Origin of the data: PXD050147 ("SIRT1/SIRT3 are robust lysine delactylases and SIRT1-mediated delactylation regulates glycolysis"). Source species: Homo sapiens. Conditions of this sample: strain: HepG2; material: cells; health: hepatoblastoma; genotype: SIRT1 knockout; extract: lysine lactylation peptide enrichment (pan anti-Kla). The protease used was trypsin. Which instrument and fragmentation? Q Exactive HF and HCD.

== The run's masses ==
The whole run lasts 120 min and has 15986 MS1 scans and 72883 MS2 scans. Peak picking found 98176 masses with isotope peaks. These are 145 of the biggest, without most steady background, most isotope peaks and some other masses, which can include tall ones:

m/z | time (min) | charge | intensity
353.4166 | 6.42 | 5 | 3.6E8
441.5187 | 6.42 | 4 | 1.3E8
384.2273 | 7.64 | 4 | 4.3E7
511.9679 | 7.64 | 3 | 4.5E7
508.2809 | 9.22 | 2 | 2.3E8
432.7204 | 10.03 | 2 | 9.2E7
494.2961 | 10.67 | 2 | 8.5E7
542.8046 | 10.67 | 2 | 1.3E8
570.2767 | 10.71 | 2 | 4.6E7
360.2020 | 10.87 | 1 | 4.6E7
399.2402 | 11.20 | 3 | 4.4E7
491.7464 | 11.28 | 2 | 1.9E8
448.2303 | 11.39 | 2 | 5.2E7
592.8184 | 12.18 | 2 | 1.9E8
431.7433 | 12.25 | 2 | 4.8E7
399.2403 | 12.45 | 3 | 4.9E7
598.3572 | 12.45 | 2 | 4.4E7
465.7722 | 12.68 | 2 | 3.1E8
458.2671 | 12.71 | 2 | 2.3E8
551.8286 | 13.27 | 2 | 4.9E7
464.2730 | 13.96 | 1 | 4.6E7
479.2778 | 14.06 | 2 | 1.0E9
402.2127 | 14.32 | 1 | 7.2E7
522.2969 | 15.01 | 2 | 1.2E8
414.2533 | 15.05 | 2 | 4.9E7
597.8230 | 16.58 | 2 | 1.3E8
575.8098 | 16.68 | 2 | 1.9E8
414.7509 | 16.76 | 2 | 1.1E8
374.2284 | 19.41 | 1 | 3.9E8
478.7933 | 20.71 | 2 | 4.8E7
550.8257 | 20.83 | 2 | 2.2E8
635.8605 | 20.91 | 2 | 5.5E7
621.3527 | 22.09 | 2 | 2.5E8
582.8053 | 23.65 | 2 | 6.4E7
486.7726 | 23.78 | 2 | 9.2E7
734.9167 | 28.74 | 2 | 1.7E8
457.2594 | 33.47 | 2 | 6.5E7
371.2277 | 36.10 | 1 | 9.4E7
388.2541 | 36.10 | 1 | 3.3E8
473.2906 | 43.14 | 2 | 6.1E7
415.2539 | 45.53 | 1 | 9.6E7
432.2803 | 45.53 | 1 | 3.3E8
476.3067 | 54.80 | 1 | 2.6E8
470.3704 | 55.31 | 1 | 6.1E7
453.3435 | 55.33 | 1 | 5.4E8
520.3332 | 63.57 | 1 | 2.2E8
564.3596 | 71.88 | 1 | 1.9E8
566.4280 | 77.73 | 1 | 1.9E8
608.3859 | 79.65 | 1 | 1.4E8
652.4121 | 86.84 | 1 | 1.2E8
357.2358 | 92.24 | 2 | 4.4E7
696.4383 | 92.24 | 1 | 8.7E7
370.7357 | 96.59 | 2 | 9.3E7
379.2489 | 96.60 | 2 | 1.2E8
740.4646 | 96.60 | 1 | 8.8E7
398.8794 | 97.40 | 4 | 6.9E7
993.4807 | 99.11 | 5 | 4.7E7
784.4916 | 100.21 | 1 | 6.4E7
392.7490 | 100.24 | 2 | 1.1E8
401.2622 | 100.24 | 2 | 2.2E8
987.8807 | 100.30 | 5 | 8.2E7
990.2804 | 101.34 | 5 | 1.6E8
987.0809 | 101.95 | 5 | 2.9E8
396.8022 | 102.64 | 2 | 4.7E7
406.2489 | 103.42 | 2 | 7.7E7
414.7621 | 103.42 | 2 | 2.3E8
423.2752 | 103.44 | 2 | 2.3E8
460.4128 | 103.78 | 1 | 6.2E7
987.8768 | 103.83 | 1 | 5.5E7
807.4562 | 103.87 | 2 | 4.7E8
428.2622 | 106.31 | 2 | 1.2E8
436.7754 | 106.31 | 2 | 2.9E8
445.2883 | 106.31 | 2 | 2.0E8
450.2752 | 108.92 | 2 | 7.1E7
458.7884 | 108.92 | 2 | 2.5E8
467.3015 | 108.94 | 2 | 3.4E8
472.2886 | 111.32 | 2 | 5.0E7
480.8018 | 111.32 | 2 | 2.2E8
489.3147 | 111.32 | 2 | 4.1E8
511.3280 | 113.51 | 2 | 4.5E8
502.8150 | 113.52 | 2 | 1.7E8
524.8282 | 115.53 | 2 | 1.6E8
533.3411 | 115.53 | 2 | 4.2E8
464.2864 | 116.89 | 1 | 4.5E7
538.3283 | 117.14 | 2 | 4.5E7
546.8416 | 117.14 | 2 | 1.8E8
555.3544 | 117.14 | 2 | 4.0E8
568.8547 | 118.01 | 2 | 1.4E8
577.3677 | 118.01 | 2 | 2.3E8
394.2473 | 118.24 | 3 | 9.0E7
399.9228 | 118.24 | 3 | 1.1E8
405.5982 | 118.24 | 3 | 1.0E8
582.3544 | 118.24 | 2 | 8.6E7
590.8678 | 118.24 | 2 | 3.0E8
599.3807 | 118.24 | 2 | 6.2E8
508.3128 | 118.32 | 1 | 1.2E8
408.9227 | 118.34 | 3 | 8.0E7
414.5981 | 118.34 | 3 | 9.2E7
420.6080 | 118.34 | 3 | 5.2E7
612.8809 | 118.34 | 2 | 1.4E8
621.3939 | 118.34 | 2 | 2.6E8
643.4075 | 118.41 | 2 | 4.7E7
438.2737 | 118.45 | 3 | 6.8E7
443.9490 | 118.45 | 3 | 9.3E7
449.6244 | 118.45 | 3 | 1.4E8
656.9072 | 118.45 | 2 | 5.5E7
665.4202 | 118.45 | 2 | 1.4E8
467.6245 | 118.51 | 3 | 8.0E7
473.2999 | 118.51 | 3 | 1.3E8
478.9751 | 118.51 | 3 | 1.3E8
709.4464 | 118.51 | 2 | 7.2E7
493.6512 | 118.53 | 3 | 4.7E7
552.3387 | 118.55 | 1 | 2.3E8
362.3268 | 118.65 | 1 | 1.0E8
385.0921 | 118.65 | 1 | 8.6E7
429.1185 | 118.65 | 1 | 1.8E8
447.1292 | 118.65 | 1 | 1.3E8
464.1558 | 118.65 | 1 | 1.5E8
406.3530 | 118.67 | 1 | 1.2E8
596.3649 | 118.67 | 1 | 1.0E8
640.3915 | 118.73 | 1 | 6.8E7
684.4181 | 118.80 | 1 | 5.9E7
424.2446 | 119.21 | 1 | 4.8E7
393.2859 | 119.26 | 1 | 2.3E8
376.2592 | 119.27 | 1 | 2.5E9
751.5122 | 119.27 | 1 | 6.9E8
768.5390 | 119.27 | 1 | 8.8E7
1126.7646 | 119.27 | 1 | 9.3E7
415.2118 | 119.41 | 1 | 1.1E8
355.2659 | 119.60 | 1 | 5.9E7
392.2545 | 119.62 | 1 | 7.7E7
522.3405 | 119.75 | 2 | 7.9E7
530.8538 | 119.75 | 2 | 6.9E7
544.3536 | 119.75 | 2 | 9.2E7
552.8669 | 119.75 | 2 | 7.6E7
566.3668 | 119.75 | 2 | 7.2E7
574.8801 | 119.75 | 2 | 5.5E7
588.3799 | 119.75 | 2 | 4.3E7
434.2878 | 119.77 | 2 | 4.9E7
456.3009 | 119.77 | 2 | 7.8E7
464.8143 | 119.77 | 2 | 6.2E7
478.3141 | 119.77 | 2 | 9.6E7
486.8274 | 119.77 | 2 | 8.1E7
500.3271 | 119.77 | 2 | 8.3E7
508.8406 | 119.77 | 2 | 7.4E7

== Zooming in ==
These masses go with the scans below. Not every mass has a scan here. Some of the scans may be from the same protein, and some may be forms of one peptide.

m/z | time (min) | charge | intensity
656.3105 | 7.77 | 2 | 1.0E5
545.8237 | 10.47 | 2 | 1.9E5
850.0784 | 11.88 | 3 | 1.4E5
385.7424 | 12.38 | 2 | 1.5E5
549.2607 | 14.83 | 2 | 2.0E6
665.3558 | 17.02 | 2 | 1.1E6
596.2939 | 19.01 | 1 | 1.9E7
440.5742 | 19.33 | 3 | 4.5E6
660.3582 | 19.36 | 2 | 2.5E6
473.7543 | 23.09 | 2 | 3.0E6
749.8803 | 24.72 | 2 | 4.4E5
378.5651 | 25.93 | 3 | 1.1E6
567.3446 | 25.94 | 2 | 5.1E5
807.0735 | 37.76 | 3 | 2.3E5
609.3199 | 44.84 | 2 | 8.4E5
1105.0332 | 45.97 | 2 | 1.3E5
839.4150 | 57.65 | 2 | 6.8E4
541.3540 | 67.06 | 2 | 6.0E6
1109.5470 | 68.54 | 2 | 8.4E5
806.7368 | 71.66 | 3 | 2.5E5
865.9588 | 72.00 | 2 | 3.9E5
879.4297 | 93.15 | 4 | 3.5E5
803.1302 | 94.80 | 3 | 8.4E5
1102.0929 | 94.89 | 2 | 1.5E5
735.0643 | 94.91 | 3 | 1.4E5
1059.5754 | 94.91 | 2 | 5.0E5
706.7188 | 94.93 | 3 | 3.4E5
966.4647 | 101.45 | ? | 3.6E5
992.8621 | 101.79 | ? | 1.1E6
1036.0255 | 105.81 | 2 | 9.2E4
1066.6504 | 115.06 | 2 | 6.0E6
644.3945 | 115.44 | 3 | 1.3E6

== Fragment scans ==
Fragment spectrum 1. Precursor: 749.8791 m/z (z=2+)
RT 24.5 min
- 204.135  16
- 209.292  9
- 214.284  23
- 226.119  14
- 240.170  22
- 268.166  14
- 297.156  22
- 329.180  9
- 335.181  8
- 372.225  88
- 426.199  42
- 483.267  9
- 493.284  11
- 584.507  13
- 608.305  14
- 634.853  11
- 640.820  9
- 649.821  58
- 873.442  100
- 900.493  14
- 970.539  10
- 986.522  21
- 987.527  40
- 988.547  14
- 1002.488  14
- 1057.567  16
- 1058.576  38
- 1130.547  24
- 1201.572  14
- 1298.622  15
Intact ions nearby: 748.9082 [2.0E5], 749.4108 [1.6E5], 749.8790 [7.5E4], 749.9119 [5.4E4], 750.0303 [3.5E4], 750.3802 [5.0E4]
Ions assigned:
int(PAG)	226.119
int(PAGA)	297.156
int(PAGAE)	426.199
b7-H2O	608.305
y13-H2O^2+	640.820
y13^2+	649.821
y8	873.442
y9	1002.488
y11	1130.547
y12	1201.572
y13	1298.622
Leading candidate: SIPAGAEPGEK[Lactyl]GSAR 0.25; something unlisted 0.75
Protein: Jupiter microtubule associated homolog 2 (JPT2, Q9H910), if the peptide is right

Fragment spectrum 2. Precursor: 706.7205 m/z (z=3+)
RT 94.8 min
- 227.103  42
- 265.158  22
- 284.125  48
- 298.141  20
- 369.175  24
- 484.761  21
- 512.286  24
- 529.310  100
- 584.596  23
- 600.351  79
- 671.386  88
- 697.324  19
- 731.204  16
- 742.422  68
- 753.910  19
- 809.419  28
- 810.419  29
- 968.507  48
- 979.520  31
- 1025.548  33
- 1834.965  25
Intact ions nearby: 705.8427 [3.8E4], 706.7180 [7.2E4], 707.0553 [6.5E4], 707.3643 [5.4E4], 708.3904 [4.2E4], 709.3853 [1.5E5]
Ions assigned:
int(PE)	227.103
y4^2+	265.158
int(PGE)	284.125
int(PEA)	298.141
int(PEAA)	369.175
y9^2+	484.761
y4-NH3	512.286
y4	529.310
y5	600.351
y6	671.386
y7	742.422
b9	809.419
b9 M+1	810.419
y9	968.507
b11	979.520
y10	1025.548
Leading candidate: LPGEGNAGLLGLGPEAAAPGK[Lactyl]R at M+1 0.40; something unlisted 0.60
Protein: Bromodomain-containing protein 2 (BRD2, P25440), if the peptide is right

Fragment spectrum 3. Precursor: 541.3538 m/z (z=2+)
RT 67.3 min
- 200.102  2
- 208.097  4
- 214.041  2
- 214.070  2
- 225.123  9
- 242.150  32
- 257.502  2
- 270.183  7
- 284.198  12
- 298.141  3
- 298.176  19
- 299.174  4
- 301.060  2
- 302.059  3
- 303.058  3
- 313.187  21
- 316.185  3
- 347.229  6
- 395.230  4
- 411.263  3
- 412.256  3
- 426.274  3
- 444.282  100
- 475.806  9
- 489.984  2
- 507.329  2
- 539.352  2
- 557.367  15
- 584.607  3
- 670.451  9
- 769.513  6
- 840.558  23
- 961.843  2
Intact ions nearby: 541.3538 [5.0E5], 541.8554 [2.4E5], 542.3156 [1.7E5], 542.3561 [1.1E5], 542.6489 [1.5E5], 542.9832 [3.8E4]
Ions assigned:
int(QA)	200.102
b2-NH3	225.123
b2	242.150
int(PK[Lactyl]-CO)	270.183
int(AVL)	284.198
int(PK[Lactyl])	298.176
int(QAV)	299.174
b3	313.187
y2	347.229
b4-NH3	395.230
int(LPK[Lactyl])	411.263
b4	412.256
y3-H2O	426.274
y3	444.282
b5-H2O	507.329
y4-H2O	539.352
y4	557.367
y5	670.451
y6	769.513
y7	840.558
Leading candidate: IQAVLLPK[Lactyl]K 0.85; something unlisted 0.15
Protein: Histone H2AX (H2AX, P16104) (or a close relative)

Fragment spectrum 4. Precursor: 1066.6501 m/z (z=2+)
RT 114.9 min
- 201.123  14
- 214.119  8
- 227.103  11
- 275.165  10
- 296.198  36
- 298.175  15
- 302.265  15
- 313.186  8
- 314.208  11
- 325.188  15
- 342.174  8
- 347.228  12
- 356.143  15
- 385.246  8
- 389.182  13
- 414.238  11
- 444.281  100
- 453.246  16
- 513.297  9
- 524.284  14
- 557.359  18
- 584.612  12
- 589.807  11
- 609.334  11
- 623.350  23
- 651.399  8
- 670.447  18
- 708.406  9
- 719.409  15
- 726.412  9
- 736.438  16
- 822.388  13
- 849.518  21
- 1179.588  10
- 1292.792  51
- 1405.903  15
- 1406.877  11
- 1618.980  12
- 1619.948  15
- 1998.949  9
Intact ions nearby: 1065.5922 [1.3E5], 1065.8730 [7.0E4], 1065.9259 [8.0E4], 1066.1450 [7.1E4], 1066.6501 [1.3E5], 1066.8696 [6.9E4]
Ions assigned:
b2	201.123
int(GGV)	214.119
b3-H2O	296.198
int(PK[Lactyl])	298.175
int(IAQ)	313.186
b3	314.208
int(LPN)	325.188
int(QGGV)	342.174
y2	347.228
b4	385.246
y3	444.281
int(PNIQ)	453.246
b5	513.297
int(PNIQA)	524.284
y4	557.359
b7-H2O	609.334
int(PNIQAV)	623.350
y5	670.447
b8-H2O	708.406
b8	726.412
y11	1292.792
y15	1618.980
Leading candidate: VTIAQGGVLPNIQAVLLPK[Lactyl]K at M+1 0.70; something unlisted 0.30
Protein: Histone H2AX (H2AX, P16104) (or a close relative), if the peptide is right

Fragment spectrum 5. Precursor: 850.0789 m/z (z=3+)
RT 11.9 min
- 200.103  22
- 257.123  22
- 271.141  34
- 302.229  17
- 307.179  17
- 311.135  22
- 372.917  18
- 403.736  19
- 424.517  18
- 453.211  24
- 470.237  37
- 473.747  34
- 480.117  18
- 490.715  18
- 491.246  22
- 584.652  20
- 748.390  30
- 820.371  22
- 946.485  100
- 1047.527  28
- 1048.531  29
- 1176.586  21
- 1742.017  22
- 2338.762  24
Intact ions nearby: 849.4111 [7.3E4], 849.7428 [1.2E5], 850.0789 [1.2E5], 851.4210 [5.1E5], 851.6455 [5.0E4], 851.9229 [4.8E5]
Ions assigned:
int(AQ)	200.103
int(QQ)	257.123
b3	271.141
b5-NH3	453.211
b5	470.237
y8^2+	473.747
y4	491.246
y6	748.390
y8	946.485
y9	1047.527
y9 M+1	1048.531
Leading candidate: AAQQAASSSGQGQQAQTPTGK[Lactyl]QTDK at M+2 0.40; something unlisted 0.60
Protein: Casein kinase I isoform alpha (CSNK1A1, P48729), if the peptide is right

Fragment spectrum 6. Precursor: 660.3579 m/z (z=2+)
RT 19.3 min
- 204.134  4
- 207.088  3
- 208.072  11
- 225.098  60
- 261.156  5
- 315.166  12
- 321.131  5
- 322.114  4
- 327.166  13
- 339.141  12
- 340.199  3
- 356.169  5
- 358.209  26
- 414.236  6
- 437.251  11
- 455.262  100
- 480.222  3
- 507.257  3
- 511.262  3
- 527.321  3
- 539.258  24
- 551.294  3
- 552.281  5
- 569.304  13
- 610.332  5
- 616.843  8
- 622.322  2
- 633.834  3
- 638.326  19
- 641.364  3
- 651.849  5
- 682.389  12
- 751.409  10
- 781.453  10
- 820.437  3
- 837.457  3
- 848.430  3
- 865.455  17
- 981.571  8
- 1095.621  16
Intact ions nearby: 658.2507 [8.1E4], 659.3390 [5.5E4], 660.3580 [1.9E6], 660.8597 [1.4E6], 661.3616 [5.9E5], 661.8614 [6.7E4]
Ions assigned:
y2	204.134
b2-H2O	207.088
b2	225.098
y3	261.156
int(NK[Lactyl])	315.166
b3-H2O	321.131
b3-NH3	322.114
b3	339.141
y4-H2O	340.199
y4	358.209
int(NK[Lactyl]V)	414.236
y5	455.262
a4	511.262
int(NK[Lactyl]VL)	527.321
b4	539.258
int(HNK[Lactyl]V)	551.294
y6-NH3	552.281
y6	569.304
a5	610.332
y11^2+	616.843
b5	638.326
precursor-NH3^2+	651.849
y7	682.389
b6	751.409
y8	781.453
a7	837.457
b7-NH3	848.430
b7	865.455
y9	981.571
y10	1095.621
Leading candidate: SHNK[Lactyl]VLNPPGGK 0.75; something unlisted 0.25
Protein: Jupiter microtubule associated homolog 2 (JPT2, Q9H910), if the peptide is right

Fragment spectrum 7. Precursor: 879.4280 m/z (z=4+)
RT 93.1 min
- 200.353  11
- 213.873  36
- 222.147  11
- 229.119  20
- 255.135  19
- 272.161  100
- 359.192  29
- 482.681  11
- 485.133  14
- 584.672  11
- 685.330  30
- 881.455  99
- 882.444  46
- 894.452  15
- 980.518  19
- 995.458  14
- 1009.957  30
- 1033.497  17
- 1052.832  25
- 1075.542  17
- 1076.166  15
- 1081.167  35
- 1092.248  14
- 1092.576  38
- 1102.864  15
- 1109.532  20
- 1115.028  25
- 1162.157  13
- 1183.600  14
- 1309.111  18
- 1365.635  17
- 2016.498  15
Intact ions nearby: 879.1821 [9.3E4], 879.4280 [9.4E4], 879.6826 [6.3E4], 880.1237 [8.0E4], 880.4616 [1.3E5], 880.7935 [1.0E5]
Ions assigned:
int(EV)	229.119
b2-NH3	255.135
b2	272.161
b3	359.192
y5	685.330
y7	881.455
y8	980.518
y17^2+	1009.957
y29^3+	1081.167
y19^2+	1115.028
Leading candidate: AK[Lactyl]SGPEAALYSHPLPESC[Carbamidomethyl]LGEHEVPVPSYYR at M+2 0.40; something unlisted 0.60
Protein: Homeobox protein Hox-C10 (HOXC10, Q9NYD6), if the peptide is right

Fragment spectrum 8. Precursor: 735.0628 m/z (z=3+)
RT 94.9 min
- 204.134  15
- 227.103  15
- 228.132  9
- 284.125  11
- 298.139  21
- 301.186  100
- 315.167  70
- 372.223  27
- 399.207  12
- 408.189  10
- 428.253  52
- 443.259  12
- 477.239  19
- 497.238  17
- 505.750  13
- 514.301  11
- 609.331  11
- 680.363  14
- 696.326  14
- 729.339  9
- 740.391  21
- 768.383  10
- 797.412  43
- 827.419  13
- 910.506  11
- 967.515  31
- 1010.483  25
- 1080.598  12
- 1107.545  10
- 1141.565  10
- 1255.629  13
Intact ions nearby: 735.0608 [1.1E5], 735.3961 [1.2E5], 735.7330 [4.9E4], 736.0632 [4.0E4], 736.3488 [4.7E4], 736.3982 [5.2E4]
Ions assigned:
y2	204.134
int(PE)	227.103
int(GLG)	228.132
int(PGE)	284.125
b2-NH3	298.139
y3	301.186
b2	315.167
y4	372.223
y9^2+	399.207
b3	428.253
y5	443.259
b9^2+	477.239
b10-NH3^2+	497.238
b10^2+	505.750
y6	514.301
y8	740.391
b7	768.383
y9	797.412
y10	910.506
y11	967.515
b10	1010.483
y12	1080.598
Leading candidate: NK[Lactyl]LPGEGNAGLLGLGPEAAAPGK 0.90
Protein: Bromodomain-containing protein 2 (BRD2, P25440)

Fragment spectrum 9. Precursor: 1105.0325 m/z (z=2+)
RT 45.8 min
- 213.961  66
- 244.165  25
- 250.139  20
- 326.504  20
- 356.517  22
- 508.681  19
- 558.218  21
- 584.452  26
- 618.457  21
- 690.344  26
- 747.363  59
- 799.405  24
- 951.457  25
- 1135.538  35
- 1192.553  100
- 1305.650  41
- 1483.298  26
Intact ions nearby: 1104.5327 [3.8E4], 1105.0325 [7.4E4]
Ions assigned:
a2	244.165
y8	690.344
y9	747.363
y11	951.457
y13	1135.538
y14	1192.553
y15	1305.650
Leading candidate: K[Lactyl]ASGSGGGSAALGPSGFGPSGGSGTK at M+1 0.40; something unlisted 0.60
Protein: Bromodomain-containing protein 2 (BRD2, P25440), if the peptide is right

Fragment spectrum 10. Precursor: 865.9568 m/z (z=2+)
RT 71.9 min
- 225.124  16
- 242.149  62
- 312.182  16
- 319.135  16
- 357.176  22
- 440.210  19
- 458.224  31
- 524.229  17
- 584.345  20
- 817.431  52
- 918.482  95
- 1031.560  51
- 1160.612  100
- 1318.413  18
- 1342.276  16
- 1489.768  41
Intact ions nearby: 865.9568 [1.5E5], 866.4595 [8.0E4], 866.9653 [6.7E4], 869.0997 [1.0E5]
Ions assigned:
b2-NH3	225.124
b2	242.149
y2	312.182
b3	357.176
b4-H2O	440.210
b4	458.224
y6	817.431
y7	918.482
y8	1031.560
y9	1160.612
y12	1489.768
Leading candidate: IQDTIEITGTFK[Lactyl]HR 0.75; something unlisted 0.25
Protein: Long-chain fatty acid transport protein 2 (SLC27A2, O14975), if the peptide is right

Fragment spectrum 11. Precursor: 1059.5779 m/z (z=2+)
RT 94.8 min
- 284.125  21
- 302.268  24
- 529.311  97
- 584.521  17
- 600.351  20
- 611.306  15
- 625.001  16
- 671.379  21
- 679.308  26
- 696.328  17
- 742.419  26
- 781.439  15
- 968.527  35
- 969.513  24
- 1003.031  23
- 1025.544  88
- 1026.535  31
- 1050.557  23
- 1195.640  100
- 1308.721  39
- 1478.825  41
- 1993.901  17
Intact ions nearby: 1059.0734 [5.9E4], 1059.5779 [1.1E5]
Ions assigned:
int(PGE)	284.125
y4	529.311
y5	600.351
y6	671.379
b8-NH3	679.308
b8	696.328
y7	742.419
y9	968.527
y10	1025.544
precursor-NH3^2+	1050.557
y12	1195.640
y13	1308.721
y15	1478.825
Leading candidate: LPGEGNAGLLGLGPEAAAPGK[Lactyl]R at M+1 0.40; something unlisted 0.60
Protein: Bromodomain-containing protein 2 (BRD2, P25440), if the peptide is right

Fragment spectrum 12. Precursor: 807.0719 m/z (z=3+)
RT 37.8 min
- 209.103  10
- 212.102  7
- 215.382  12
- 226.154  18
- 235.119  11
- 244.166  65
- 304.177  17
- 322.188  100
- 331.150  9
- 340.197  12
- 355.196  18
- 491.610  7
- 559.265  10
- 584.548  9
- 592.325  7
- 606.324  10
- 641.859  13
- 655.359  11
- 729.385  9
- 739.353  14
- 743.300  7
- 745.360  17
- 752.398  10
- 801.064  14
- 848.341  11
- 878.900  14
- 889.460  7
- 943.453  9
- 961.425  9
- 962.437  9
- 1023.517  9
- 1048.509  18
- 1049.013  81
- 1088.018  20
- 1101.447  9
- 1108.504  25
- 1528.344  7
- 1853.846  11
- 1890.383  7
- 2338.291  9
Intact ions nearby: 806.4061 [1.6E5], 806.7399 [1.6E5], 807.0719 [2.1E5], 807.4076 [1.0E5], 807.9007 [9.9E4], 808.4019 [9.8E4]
Ions assigned:
int(AH)	209.103
int(PN)	212.102
y2-H2O	226.154
int(HP)	235.119
y2	244.166
b3-H2O	304.177
b3	322.188
int(PNK)	340.197
y3-H2O	355.196
y5	559.265
b11^2+	655.359
int(PNKPK[Lactyl]D)	752.398
y7	848.341
y14^2+	878.900
y8	961.425
y8 M+1	962.437
y17^2+	1048.509
y17^2+ M+1	1049.013
y9	1108.504
Leading candidate: LAHPNKPK[Lactyl]DHVFLC[Carbamidomethyl]EGEEPK at M+2 0.35; something unlisted 0.65
Protein: Jupiter microtubule associated homolog 2 (JPT2, Q9H910), if the peptide is right

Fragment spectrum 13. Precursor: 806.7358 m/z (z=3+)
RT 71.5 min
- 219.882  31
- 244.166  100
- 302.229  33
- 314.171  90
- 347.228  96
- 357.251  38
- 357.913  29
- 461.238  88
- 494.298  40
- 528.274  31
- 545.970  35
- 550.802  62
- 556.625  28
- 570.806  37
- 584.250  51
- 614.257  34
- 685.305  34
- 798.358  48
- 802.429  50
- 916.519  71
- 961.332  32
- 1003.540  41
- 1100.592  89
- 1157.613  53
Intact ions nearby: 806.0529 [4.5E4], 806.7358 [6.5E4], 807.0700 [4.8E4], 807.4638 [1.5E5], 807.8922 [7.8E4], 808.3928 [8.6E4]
Ions assigned:
y2	244.166
y3	357.251
y11^2+	550.802
y12-NH3^2+	570.806
b9-H2O	614.257
y9	916.519
y10	1003.540
y11	1100.592
y12	1157.613
Leading candidate: ASGSGGGSAALGPSGFGPSGGSGTK[Lactyl]LPK 0.40; something unlisted 0.60
Protein: Bromodomain-containing protein 2 (BRD2, P25440), if the peptide is right

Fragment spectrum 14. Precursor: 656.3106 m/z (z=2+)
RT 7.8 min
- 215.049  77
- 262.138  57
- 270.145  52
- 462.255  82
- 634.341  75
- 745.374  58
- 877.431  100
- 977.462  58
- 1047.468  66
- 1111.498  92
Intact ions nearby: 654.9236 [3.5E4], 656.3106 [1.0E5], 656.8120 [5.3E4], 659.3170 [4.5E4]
Ions assigned:
y2	262.138
b3-H2O	270.145
y3	462.255
y5	634.341
y6-NH3	745.374
y7	877.431
y9	1111.498
Leading candidate: VTSM[Oxidation]DQTAK[Lactyl]DK 0.85; something unlisted 0.15
Protein: Isoform 2 of Transcriptional enhancer factor TEF-1 (TEAD1, P28347-2)

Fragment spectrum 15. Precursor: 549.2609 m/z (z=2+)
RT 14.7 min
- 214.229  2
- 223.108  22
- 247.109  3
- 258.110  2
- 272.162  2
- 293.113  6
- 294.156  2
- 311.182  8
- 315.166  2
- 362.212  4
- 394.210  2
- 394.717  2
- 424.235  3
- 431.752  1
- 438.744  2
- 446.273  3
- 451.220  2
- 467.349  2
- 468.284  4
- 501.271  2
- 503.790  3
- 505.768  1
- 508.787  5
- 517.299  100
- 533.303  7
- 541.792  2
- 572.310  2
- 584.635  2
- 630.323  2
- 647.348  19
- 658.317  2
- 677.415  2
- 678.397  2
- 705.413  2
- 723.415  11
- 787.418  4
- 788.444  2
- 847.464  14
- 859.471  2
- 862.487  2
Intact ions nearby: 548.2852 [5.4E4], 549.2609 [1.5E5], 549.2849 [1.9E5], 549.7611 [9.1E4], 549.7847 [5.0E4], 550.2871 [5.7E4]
Ions assigned:
b2	272.162
y2-H2O	293.113
b4	501.271
b5	572.310
Leading candidate: K[Lactyl]ATQASQEY 0.40; something unlisted 0.60
Protein: Histone H2AX (H2AX, P16104), if the peptide is right

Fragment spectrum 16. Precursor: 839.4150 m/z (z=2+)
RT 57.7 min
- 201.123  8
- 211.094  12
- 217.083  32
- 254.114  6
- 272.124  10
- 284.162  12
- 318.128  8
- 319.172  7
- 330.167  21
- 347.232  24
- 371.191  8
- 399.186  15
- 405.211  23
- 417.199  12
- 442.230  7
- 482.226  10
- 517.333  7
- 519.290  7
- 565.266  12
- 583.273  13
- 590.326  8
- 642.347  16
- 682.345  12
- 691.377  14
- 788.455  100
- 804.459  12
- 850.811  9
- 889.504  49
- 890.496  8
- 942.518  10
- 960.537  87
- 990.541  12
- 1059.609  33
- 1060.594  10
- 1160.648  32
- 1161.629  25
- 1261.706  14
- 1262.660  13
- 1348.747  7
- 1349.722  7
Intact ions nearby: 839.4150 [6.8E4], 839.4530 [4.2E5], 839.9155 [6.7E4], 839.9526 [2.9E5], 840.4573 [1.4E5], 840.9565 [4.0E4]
Ions assigned:
y3	319.172
y4	519.290
y5	590.326
y12^2+	682.345
y6	691.377
y7	804.459
y8	990.541
y11	1262.660
Leading candidate: AENTTGNWLTAK[Lactyl]SGR 0.40; something unlisted 0.60
Protein: Homeobox protein Hox-C10 (HOXC10, Q9NYD6), if the peptide is right

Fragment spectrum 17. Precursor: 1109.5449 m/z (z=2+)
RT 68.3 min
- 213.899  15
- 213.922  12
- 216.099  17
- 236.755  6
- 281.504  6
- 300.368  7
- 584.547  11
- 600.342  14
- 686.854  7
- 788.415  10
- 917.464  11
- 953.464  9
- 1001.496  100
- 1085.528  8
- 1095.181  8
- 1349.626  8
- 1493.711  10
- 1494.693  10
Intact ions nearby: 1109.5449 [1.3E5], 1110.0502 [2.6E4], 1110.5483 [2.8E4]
Ions assigned:
b2	216.099
y5	600.342
y7	788.415
y8	917.464
y19^2+	1001.496
y14	1493.711
Leading candidate: TNPPGGK[Lactyl]GSGIFDESTPVQTR at M+1 0.40; something unlisted 0.60
Protein: Jupiter microtubule associated homolog 2 (JPT2, Q9H910), if the peptide is right

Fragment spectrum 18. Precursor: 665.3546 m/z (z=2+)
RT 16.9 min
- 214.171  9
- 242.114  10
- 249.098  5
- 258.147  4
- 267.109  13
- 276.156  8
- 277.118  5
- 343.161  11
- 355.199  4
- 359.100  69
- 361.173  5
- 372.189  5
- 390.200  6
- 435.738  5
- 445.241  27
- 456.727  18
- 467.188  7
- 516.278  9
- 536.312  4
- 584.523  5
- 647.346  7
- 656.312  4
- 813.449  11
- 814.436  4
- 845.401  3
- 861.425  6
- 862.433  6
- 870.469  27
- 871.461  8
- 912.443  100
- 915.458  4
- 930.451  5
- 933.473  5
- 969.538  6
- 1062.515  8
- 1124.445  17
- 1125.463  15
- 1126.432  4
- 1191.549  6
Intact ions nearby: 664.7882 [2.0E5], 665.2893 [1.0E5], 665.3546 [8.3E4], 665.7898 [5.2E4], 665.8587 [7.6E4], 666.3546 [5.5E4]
Ions assigned:
b3-H2O	242.114
int(TVG)	258.147
b4-H2O	343.161
int(GPK[Lactyl])	355.199
b4	361.173
y9^2+	435.738
y5	445.241
y6	516.278
y8	813.449
b8	814.436
y9	870.469
y10	969.538
Leading candidate: TSATVGPK[Lactyl]APSGGK 0.40; something unlisted 0.60
Protein: Histone H2AX (H2AX, P16104), if the peptide is right

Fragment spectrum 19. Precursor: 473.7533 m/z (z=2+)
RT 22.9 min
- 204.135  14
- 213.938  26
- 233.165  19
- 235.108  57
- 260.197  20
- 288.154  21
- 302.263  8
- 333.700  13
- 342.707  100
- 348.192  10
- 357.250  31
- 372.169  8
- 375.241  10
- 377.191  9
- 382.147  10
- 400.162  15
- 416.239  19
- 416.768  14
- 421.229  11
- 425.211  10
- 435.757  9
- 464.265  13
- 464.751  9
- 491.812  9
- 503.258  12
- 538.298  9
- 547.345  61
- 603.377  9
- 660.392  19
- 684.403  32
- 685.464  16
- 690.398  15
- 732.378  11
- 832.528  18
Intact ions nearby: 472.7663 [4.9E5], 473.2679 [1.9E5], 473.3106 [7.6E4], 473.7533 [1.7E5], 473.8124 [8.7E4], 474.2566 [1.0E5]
Ions assigned:
a2	235.108
y2	260.197
int(SK[Lactyl])	288.154
y5-H2O^2+	333.700
y5^2+	342.707
a3	372.169
b3-H2O	382.147
b3	400.162
y6^2+	416.239
int(HSK[Lactyl])	425.211
precursor-H2O^2+	464.751
int(HSK[Lactyl]L)	538.298
y4	547.345
y5	684.403
Leading candidate: DFHSK[Lactyl]LK 0.85; something unlisted 0.15
Protein: Isoform 2 of Transcriptional enhancer factor TEF-1 (TEAD1, P28347-2) (or a close relative)

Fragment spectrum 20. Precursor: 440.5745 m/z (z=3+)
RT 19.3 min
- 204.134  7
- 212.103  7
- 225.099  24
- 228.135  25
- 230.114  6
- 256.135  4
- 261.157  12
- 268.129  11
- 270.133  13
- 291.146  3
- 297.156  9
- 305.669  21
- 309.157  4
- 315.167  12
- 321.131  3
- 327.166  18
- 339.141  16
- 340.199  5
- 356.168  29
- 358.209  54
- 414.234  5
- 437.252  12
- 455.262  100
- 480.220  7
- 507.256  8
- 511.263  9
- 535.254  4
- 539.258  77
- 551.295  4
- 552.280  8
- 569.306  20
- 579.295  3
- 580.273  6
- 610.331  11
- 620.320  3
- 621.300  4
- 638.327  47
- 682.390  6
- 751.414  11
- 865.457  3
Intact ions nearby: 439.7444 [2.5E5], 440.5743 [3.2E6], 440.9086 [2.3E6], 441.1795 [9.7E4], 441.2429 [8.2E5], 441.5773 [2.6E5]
Ions assigned:
y2	204.134
int(NP)	212.103
b2	225.099
y5^2+	228.135
y3	261.157
b4^2+	270.133
int(NPP)	309.157
int(NK[Lactyl])	315.167
b3-H2O	321.131
b3	339.141
y4-H2O	340.199
y4	358.209
int(NK[Lactyl]V)	414.234
y5	455.262
a4	511.263
b4	539.258
int(HNK[Lactyl]V)	551.295
y6-NH3	552.280
y6	569.306
a5	610.331
b5-H2O	620.320
b5-NH3	621.300
b5	638.327
y7	682.390
b6	751.414
b7	865.457
Leading candidate: SHNK[Lactyl]VLNPPGGK 0.75; something unlisted 0.25
Protein: Jupiter microtubule associated homolog 2 (JPT2, Q9H910), if the peptide is right

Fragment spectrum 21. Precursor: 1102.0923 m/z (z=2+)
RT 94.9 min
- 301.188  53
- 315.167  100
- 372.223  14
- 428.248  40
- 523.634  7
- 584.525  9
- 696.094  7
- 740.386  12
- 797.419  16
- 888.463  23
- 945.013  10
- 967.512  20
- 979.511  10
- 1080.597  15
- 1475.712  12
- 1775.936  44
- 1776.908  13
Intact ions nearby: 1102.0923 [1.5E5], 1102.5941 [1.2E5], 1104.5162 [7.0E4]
Ions assigned:
y3	301.188
b2	315.167
y4	372.223
b3	428.248
y8	740.386
y9	797.419
y20^2+	888.463
y21^2+	945.013
y11	967.512
y12	1080.597
y20	1775.936
Leading candidate: NK[Lactyl]LPGEGNAGLLGLGPEAAAPGK 0.40; something unlisted 0.60
Protein: Bromodomain-containing protein 2 (BRD2, P25440), if the peptide is right

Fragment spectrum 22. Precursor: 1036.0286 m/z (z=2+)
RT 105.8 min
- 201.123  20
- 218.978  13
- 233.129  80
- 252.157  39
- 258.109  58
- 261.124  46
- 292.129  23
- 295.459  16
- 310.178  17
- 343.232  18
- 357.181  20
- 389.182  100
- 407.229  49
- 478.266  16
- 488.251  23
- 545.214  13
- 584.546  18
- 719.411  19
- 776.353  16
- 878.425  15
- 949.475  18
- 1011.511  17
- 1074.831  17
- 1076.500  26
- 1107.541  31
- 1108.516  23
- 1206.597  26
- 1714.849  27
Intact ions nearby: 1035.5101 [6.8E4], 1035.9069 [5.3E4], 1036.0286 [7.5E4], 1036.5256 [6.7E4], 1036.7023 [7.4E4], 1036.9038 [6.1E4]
Ions assigned:
b3	258.109
y2	310.178
b4	357.181
y3	407.229
y4	478.266
y7	719.411
y9	1011.511
y16	1714.849
Leading candidate: ADAVTLDGGFIYEAGLAPYK 0.90
Protein: Lactotransferrin (LTF, P02788)

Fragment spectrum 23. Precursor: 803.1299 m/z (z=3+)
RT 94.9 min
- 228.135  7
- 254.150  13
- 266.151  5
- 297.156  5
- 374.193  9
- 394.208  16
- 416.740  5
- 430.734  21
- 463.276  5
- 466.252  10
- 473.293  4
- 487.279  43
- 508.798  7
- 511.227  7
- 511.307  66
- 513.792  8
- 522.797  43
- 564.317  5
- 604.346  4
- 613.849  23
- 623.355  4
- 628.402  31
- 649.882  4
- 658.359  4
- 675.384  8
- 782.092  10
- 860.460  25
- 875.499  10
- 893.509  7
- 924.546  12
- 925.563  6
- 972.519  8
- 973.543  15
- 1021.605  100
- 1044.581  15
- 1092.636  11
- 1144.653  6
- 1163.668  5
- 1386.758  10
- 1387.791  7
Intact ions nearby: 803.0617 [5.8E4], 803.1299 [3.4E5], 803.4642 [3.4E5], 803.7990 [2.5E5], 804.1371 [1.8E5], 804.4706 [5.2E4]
Ions assigned:
int(APP)	266.151
int(PAQ)	297.156
b8^2+	374.193
int(PPAQ)	394.208
b9^2+	430.734
b10^2+	487.279
y9^2+	511.307
b11-H2O^2+	513.792
b11^2+	522.797
int(PPAQPL)	604.346
b13-H2O^2+	613.849
y5	628.402
b9	860.460
y8	924.546
b10	973.543
y9	1021.605
b11	1044.581
y10	1092.636
y11	1163.668
b15	1386.758
Leading candidate: SLHSAGPPLLAVTAAPPAQPLAKK[Lactyl] 0.25; SLHSAGPPLLAVTAAPPAQPLAK[Lactyl]K 0.15; something unlisted 0.60
Protein: Bromodomain-containing protein 2 (BRD2, P25440), if the peptide is right

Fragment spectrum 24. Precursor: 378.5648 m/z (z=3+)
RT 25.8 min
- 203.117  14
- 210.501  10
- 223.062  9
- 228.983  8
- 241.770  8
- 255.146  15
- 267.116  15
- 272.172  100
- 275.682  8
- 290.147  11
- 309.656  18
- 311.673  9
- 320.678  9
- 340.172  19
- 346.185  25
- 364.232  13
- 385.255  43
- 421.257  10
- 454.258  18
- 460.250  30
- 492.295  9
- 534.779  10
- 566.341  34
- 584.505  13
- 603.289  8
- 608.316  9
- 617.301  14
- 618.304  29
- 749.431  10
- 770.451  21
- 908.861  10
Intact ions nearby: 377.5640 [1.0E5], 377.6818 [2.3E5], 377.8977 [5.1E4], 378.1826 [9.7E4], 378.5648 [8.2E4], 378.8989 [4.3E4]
Ions assigned:
y2-NH3	255.146
y2	272.172
b3	364.232
y3	385.255
b4	421.257
y8^2+	454.258
b5	492.295
b7	749.431
y7	770.451
Leading candidate: IIHGAGK[Lactyl]LPR 0.90
Protein: Zinc finger and BTB domain-containing protein 7B (ZBTB7B, O15156)

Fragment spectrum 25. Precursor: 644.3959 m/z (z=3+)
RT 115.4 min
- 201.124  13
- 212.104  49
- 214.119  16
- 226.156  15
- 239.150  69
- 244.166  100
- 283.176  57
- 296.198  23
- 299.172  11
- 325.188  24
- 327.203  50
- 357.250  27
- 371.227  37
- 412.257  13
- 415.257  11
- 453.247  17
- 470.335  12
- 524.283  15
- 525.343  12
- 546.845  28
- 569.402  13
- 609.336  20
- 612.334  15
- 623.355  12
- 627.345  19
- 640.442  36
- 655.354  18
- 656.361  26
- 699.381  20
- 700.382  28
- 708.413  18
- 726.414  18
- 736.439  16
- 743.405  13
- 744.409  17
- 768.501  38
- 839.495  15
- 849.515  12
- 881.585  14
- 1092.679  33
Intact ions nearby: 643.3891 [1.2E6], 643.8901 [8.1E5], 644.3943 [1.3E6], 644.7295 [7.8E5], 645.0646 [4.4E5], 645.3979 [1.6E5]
Ions assigned:
b2	201.124
int(PN)	212.104
int(GGV)	214.119
y2-H2O	226.156
y2	244.166
b3-H2O	296.198
int(QAV)	299.172
int(LPN)	325.188
int(GGVL)	327.203
y3	357.250
int(IQAV)	412.257
int(PNIQ)	453.247
y4	470.335
int(PNIQA)	524.283
y10^2+	546.845
y5	569.402
b7-H2O	609.336
int(PNIQAV)	623.355
b7	627.345
y6	640.442
b8-H2O	708.413
b8	726.414
y7	768.501
b9	839.495
y8	881.585
y10	1092.679
Leading candidate: VTIAQGGVLPNIQAVLLPK 0.99
Protein: Histone H2AX (H2AX, P16104) (or a close relative)

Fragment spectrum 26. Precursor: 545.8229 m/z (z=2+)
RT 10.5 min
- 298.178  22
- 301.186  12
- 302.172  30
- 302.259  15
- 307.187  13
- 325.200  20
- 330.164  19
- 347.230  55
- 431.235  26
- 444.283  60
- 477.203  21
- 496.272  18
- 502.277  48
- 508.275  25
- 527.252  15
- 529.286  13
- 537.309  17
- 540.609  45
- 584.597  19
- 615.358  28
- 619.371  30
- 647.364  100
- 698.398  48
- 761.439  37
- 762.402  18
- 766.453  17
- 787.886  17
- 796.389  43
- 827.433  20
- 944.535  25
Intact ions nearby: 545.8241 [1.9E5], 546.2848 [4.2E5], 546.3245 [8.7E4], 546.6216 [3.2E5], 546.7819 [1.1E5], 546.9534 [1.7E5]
Ions assigned:
int(PK[Lactyl])	298.178
b3-H2O	307.187
b3	325.200
y2	347.230
y3	444.283
b5-NH3	502.277
precursor-NH3^2+	537.309
a6	619.371
b6	647.364
y6	766.453
b8	944.535
Leading candidate: APRPPQPK[Lactyl]K 0.75; something unlisted 0.25
Protein: Bromodomain-containing protein 2 (BRD2, P25440), if the peptide is right

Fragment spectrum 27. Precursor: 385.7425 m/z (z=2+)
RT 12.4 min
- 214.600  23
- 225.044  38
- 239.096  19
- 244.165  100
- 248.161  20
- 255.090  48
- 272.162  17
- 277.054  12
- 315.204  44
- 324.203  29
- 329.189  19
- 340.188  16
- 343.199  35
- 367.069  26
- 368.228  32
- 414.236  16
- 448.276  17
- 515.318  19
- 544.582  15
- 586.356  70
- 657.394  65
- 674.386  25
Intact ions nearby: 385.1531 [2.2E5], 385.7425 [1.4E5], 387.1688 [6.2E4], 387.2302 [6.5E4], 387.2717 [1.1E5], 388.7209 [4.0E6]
Ions assigned:
y2	244.165
int(AK[Lactyl])	272.162
y3	315.204
int(AAK[Lactyl])	343.199
int(AAK[Lactyl]A)	414.236
y4	515.318
y5	586.356
y6	657.394
Leading candidate: LAAK[Lactyl]APK 0.90
Protein: SWI/SNF-related matrix-associated actin-dependent regulator of chromatin subfamily A member 1 (SMARCA1, P28370)

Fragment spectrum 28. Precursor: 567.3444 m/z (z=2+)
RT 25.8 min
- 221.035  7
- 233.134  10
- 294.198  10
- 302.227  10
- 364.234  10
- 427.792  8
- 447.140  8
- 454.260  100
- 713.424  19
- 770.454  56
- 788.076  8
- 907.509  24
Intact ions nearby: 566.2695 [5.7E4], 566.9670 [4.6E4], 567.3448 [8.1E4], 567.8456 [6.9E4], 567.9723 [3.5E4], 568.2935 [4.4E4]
Ions assigned:
b3	364.234
y8^2+	454.260
y6	713.424
y7	770.454
y8	907.509
Leading candidate: IIHGAGK[Lactyl]LPR 0.35; something unlisted 0.65
Protein: Zinc finger and BTB domain-containing protein 7B (ZBTB7B, O15156), if the peptide is right

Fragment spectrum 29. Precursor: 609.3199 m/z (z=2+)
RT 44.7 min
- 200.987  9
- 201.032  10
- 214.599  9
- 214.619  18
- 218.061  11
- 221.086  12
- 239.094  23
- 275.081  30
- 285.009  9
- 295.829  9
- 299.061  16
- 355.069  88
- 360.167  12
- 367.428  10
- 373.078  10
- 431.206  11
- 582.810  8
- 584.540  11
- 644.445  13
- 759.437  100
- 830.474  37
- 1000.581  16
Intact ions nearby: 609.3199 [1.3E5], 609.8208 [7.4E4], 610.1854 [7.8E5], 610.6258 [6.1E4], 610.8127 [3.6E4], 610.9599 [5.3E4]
Ions assigned:
b2	218.061
b3	275.081
y6	759.437
y7	830.474
y9	1000.581
Leading candidate: GC[Carbamidomethyl]GLAPSLSK[Lactyl]R 0.35; something unlisted 0.65
Protein: Homeobox protein Hox-C10 (HOXC10, Q9NYD6), if the peptide is right

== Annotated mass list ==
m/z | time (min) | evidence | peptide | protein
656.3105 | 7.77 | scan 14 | VTSM[Oxidation]DQTAK[Lactyl]DK | TEAD1
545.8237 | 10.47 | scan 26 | APRPPQPK[Lactyl]K (uncertain) | BRD2, if the peptide is right
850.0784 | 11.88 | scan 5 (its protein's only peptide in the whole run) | AAQQAASSSGQGQQAQTPTGK[Lactyl]QTDK at M+2 (only a guess) | CSNK1A1, if the peptide is right (rests on one peptide)
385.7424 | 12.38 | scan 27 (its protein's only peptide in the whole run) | LAAK[Lactyl]APK | SMARCA1 (rests on one peptide)
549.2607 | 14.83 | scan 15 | K[Lactyl]ATQASQEY (only a guess) | H2AX, if the peptide is right
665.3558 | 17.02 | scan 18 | TSATVGPK[Lactyl]APSGGK (only a guess) | H2AX, if the peptide is right
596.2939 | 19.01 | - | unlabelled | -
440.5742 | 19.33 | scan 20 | SHNK[Lactyl]VLNPPGGK (uncertain) | JPT2, if the peptide is right
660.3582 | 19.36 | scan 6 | SHNK[Lactyl]VLNPPGGK (uncertain) | JPT2, if the peptide is right
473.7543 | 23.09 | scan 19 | DFHSK[Lactyl]LK | TEAD1 (or a close relative)
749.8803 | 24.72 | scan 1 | SIPAGAEPGEK[Lactyl]GSAR (only a guess) | JPT2, if the peptide is right
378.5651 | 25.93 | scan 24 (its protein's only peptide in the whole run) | IIHGAGK[Lactyl]LPR | ZBTB7B (rests on one peptide)
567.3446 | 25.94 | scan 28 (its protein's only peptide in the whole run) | IIHGAGK[Lactyl]LPR (only a guess) | ZBTB7B, if the peptide is right (rests on one peptide)
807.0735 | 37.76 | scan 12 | LAHPNKPK[Lactyl]DHVFLC[Carbamidomethyl]EGEEPK at M+2 (only a guess) | JPT2, if the peptide is right
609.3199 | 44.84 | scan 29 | GC[Carbamidomethyl]GLAPSLSK[Lactyl]R (only a guess) | HOXC10, if the peptide is right
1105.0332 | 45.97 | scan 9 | K[Lactyl]ASGSGGGSAALGPSGFGPSGGSGTK at M+1 (only a guess) | BRD2, if the peptide is right
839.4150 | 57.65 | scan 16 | AENTTGNWLTAK[Lactyl]SGR (only a guess) | HOXC10, if the peptide is right
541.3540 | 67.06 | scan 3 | IQAVLLPK[Lactyl]K | H2AX (or a close relative)
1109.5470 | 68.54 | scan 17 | TNPPGGK[Lactyl]GSGIFDESTPVQTR at M+1 (only a guess) | JPT2, if the peptide is right
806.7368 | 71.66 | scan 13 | ASGSGGGSAALGPSGFGPSGGSGTK[Lactyl]LPK (only a guess) | BRD2, if the peptide is right
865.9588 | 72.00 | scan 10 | IQDTIEITGTFK[Lactyl]HR (uncertain) | SLC27A2, if the peptide is right
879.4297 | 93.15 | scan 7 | AK[Lactyl]SGPEAALYSHPLPESC[Carbamidomethyl]LGEHEVPVPSYYR at M+2 (only a guess) | HOXC10, if the peptide is right
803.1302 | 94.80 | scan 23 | SLHSAGPPLLAVTAAPPAQPLAKK[Lactyl] (only a guess) | BRD2, if the peptide is right
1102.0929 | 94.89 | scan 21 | NK[Lactyl]LPGEGNAGLLGLGPEAAAPGK (only a guess) | BRD2, if the peptide is right
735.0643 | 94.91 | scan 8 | NK[Lactyl]LPGEGNAGLLGLGPEAAAPGK | BRD2
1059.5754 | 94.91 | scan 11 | LPGEGNAGLLGLGPEAAAPGK[Lactyl]R at M+1 (only a guess) | BRD2, if the peptide is right
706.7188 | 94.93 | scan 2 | LPGEGNAGLLGLGPEAAAPGK[Lactyl]R at M+1 (only a guess) | BRD2, if the peptide is right
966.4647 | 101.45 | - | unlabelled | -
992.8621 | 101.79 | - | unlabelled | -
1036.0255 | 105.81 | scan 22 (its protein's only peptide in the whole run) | ADAVTLDGGFIYEAGLAPYK | LTF (rests on one peptide)
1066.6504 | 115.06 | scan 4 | VTIAQGGVLPNIQAVLLPK[Lactyl]K at M+1 (uncertain) | H2AX (or a close relative), if the peptide is right
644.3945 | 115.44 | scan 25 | VTIAQGGVLPNIQAVLLPK | H2AX (or a close relative)

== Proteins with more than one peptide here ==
- Scans 3 and 25: 2 peptides of Histone H2AX (H2AX, P16104). These scans cover residues 101-120 of its 143 residues. Each could also come from a close relative. Scans 4, 15 and 18 may belong here too.
- Scans 14 and 19: 2 peptides of Isoform 2 of Transcriptional enhancer factor TEF-1 (TEAD1, P28347-2). These scans cover residues 89-106 of its 357 residues. 1 of the peptides could also come from a close relative.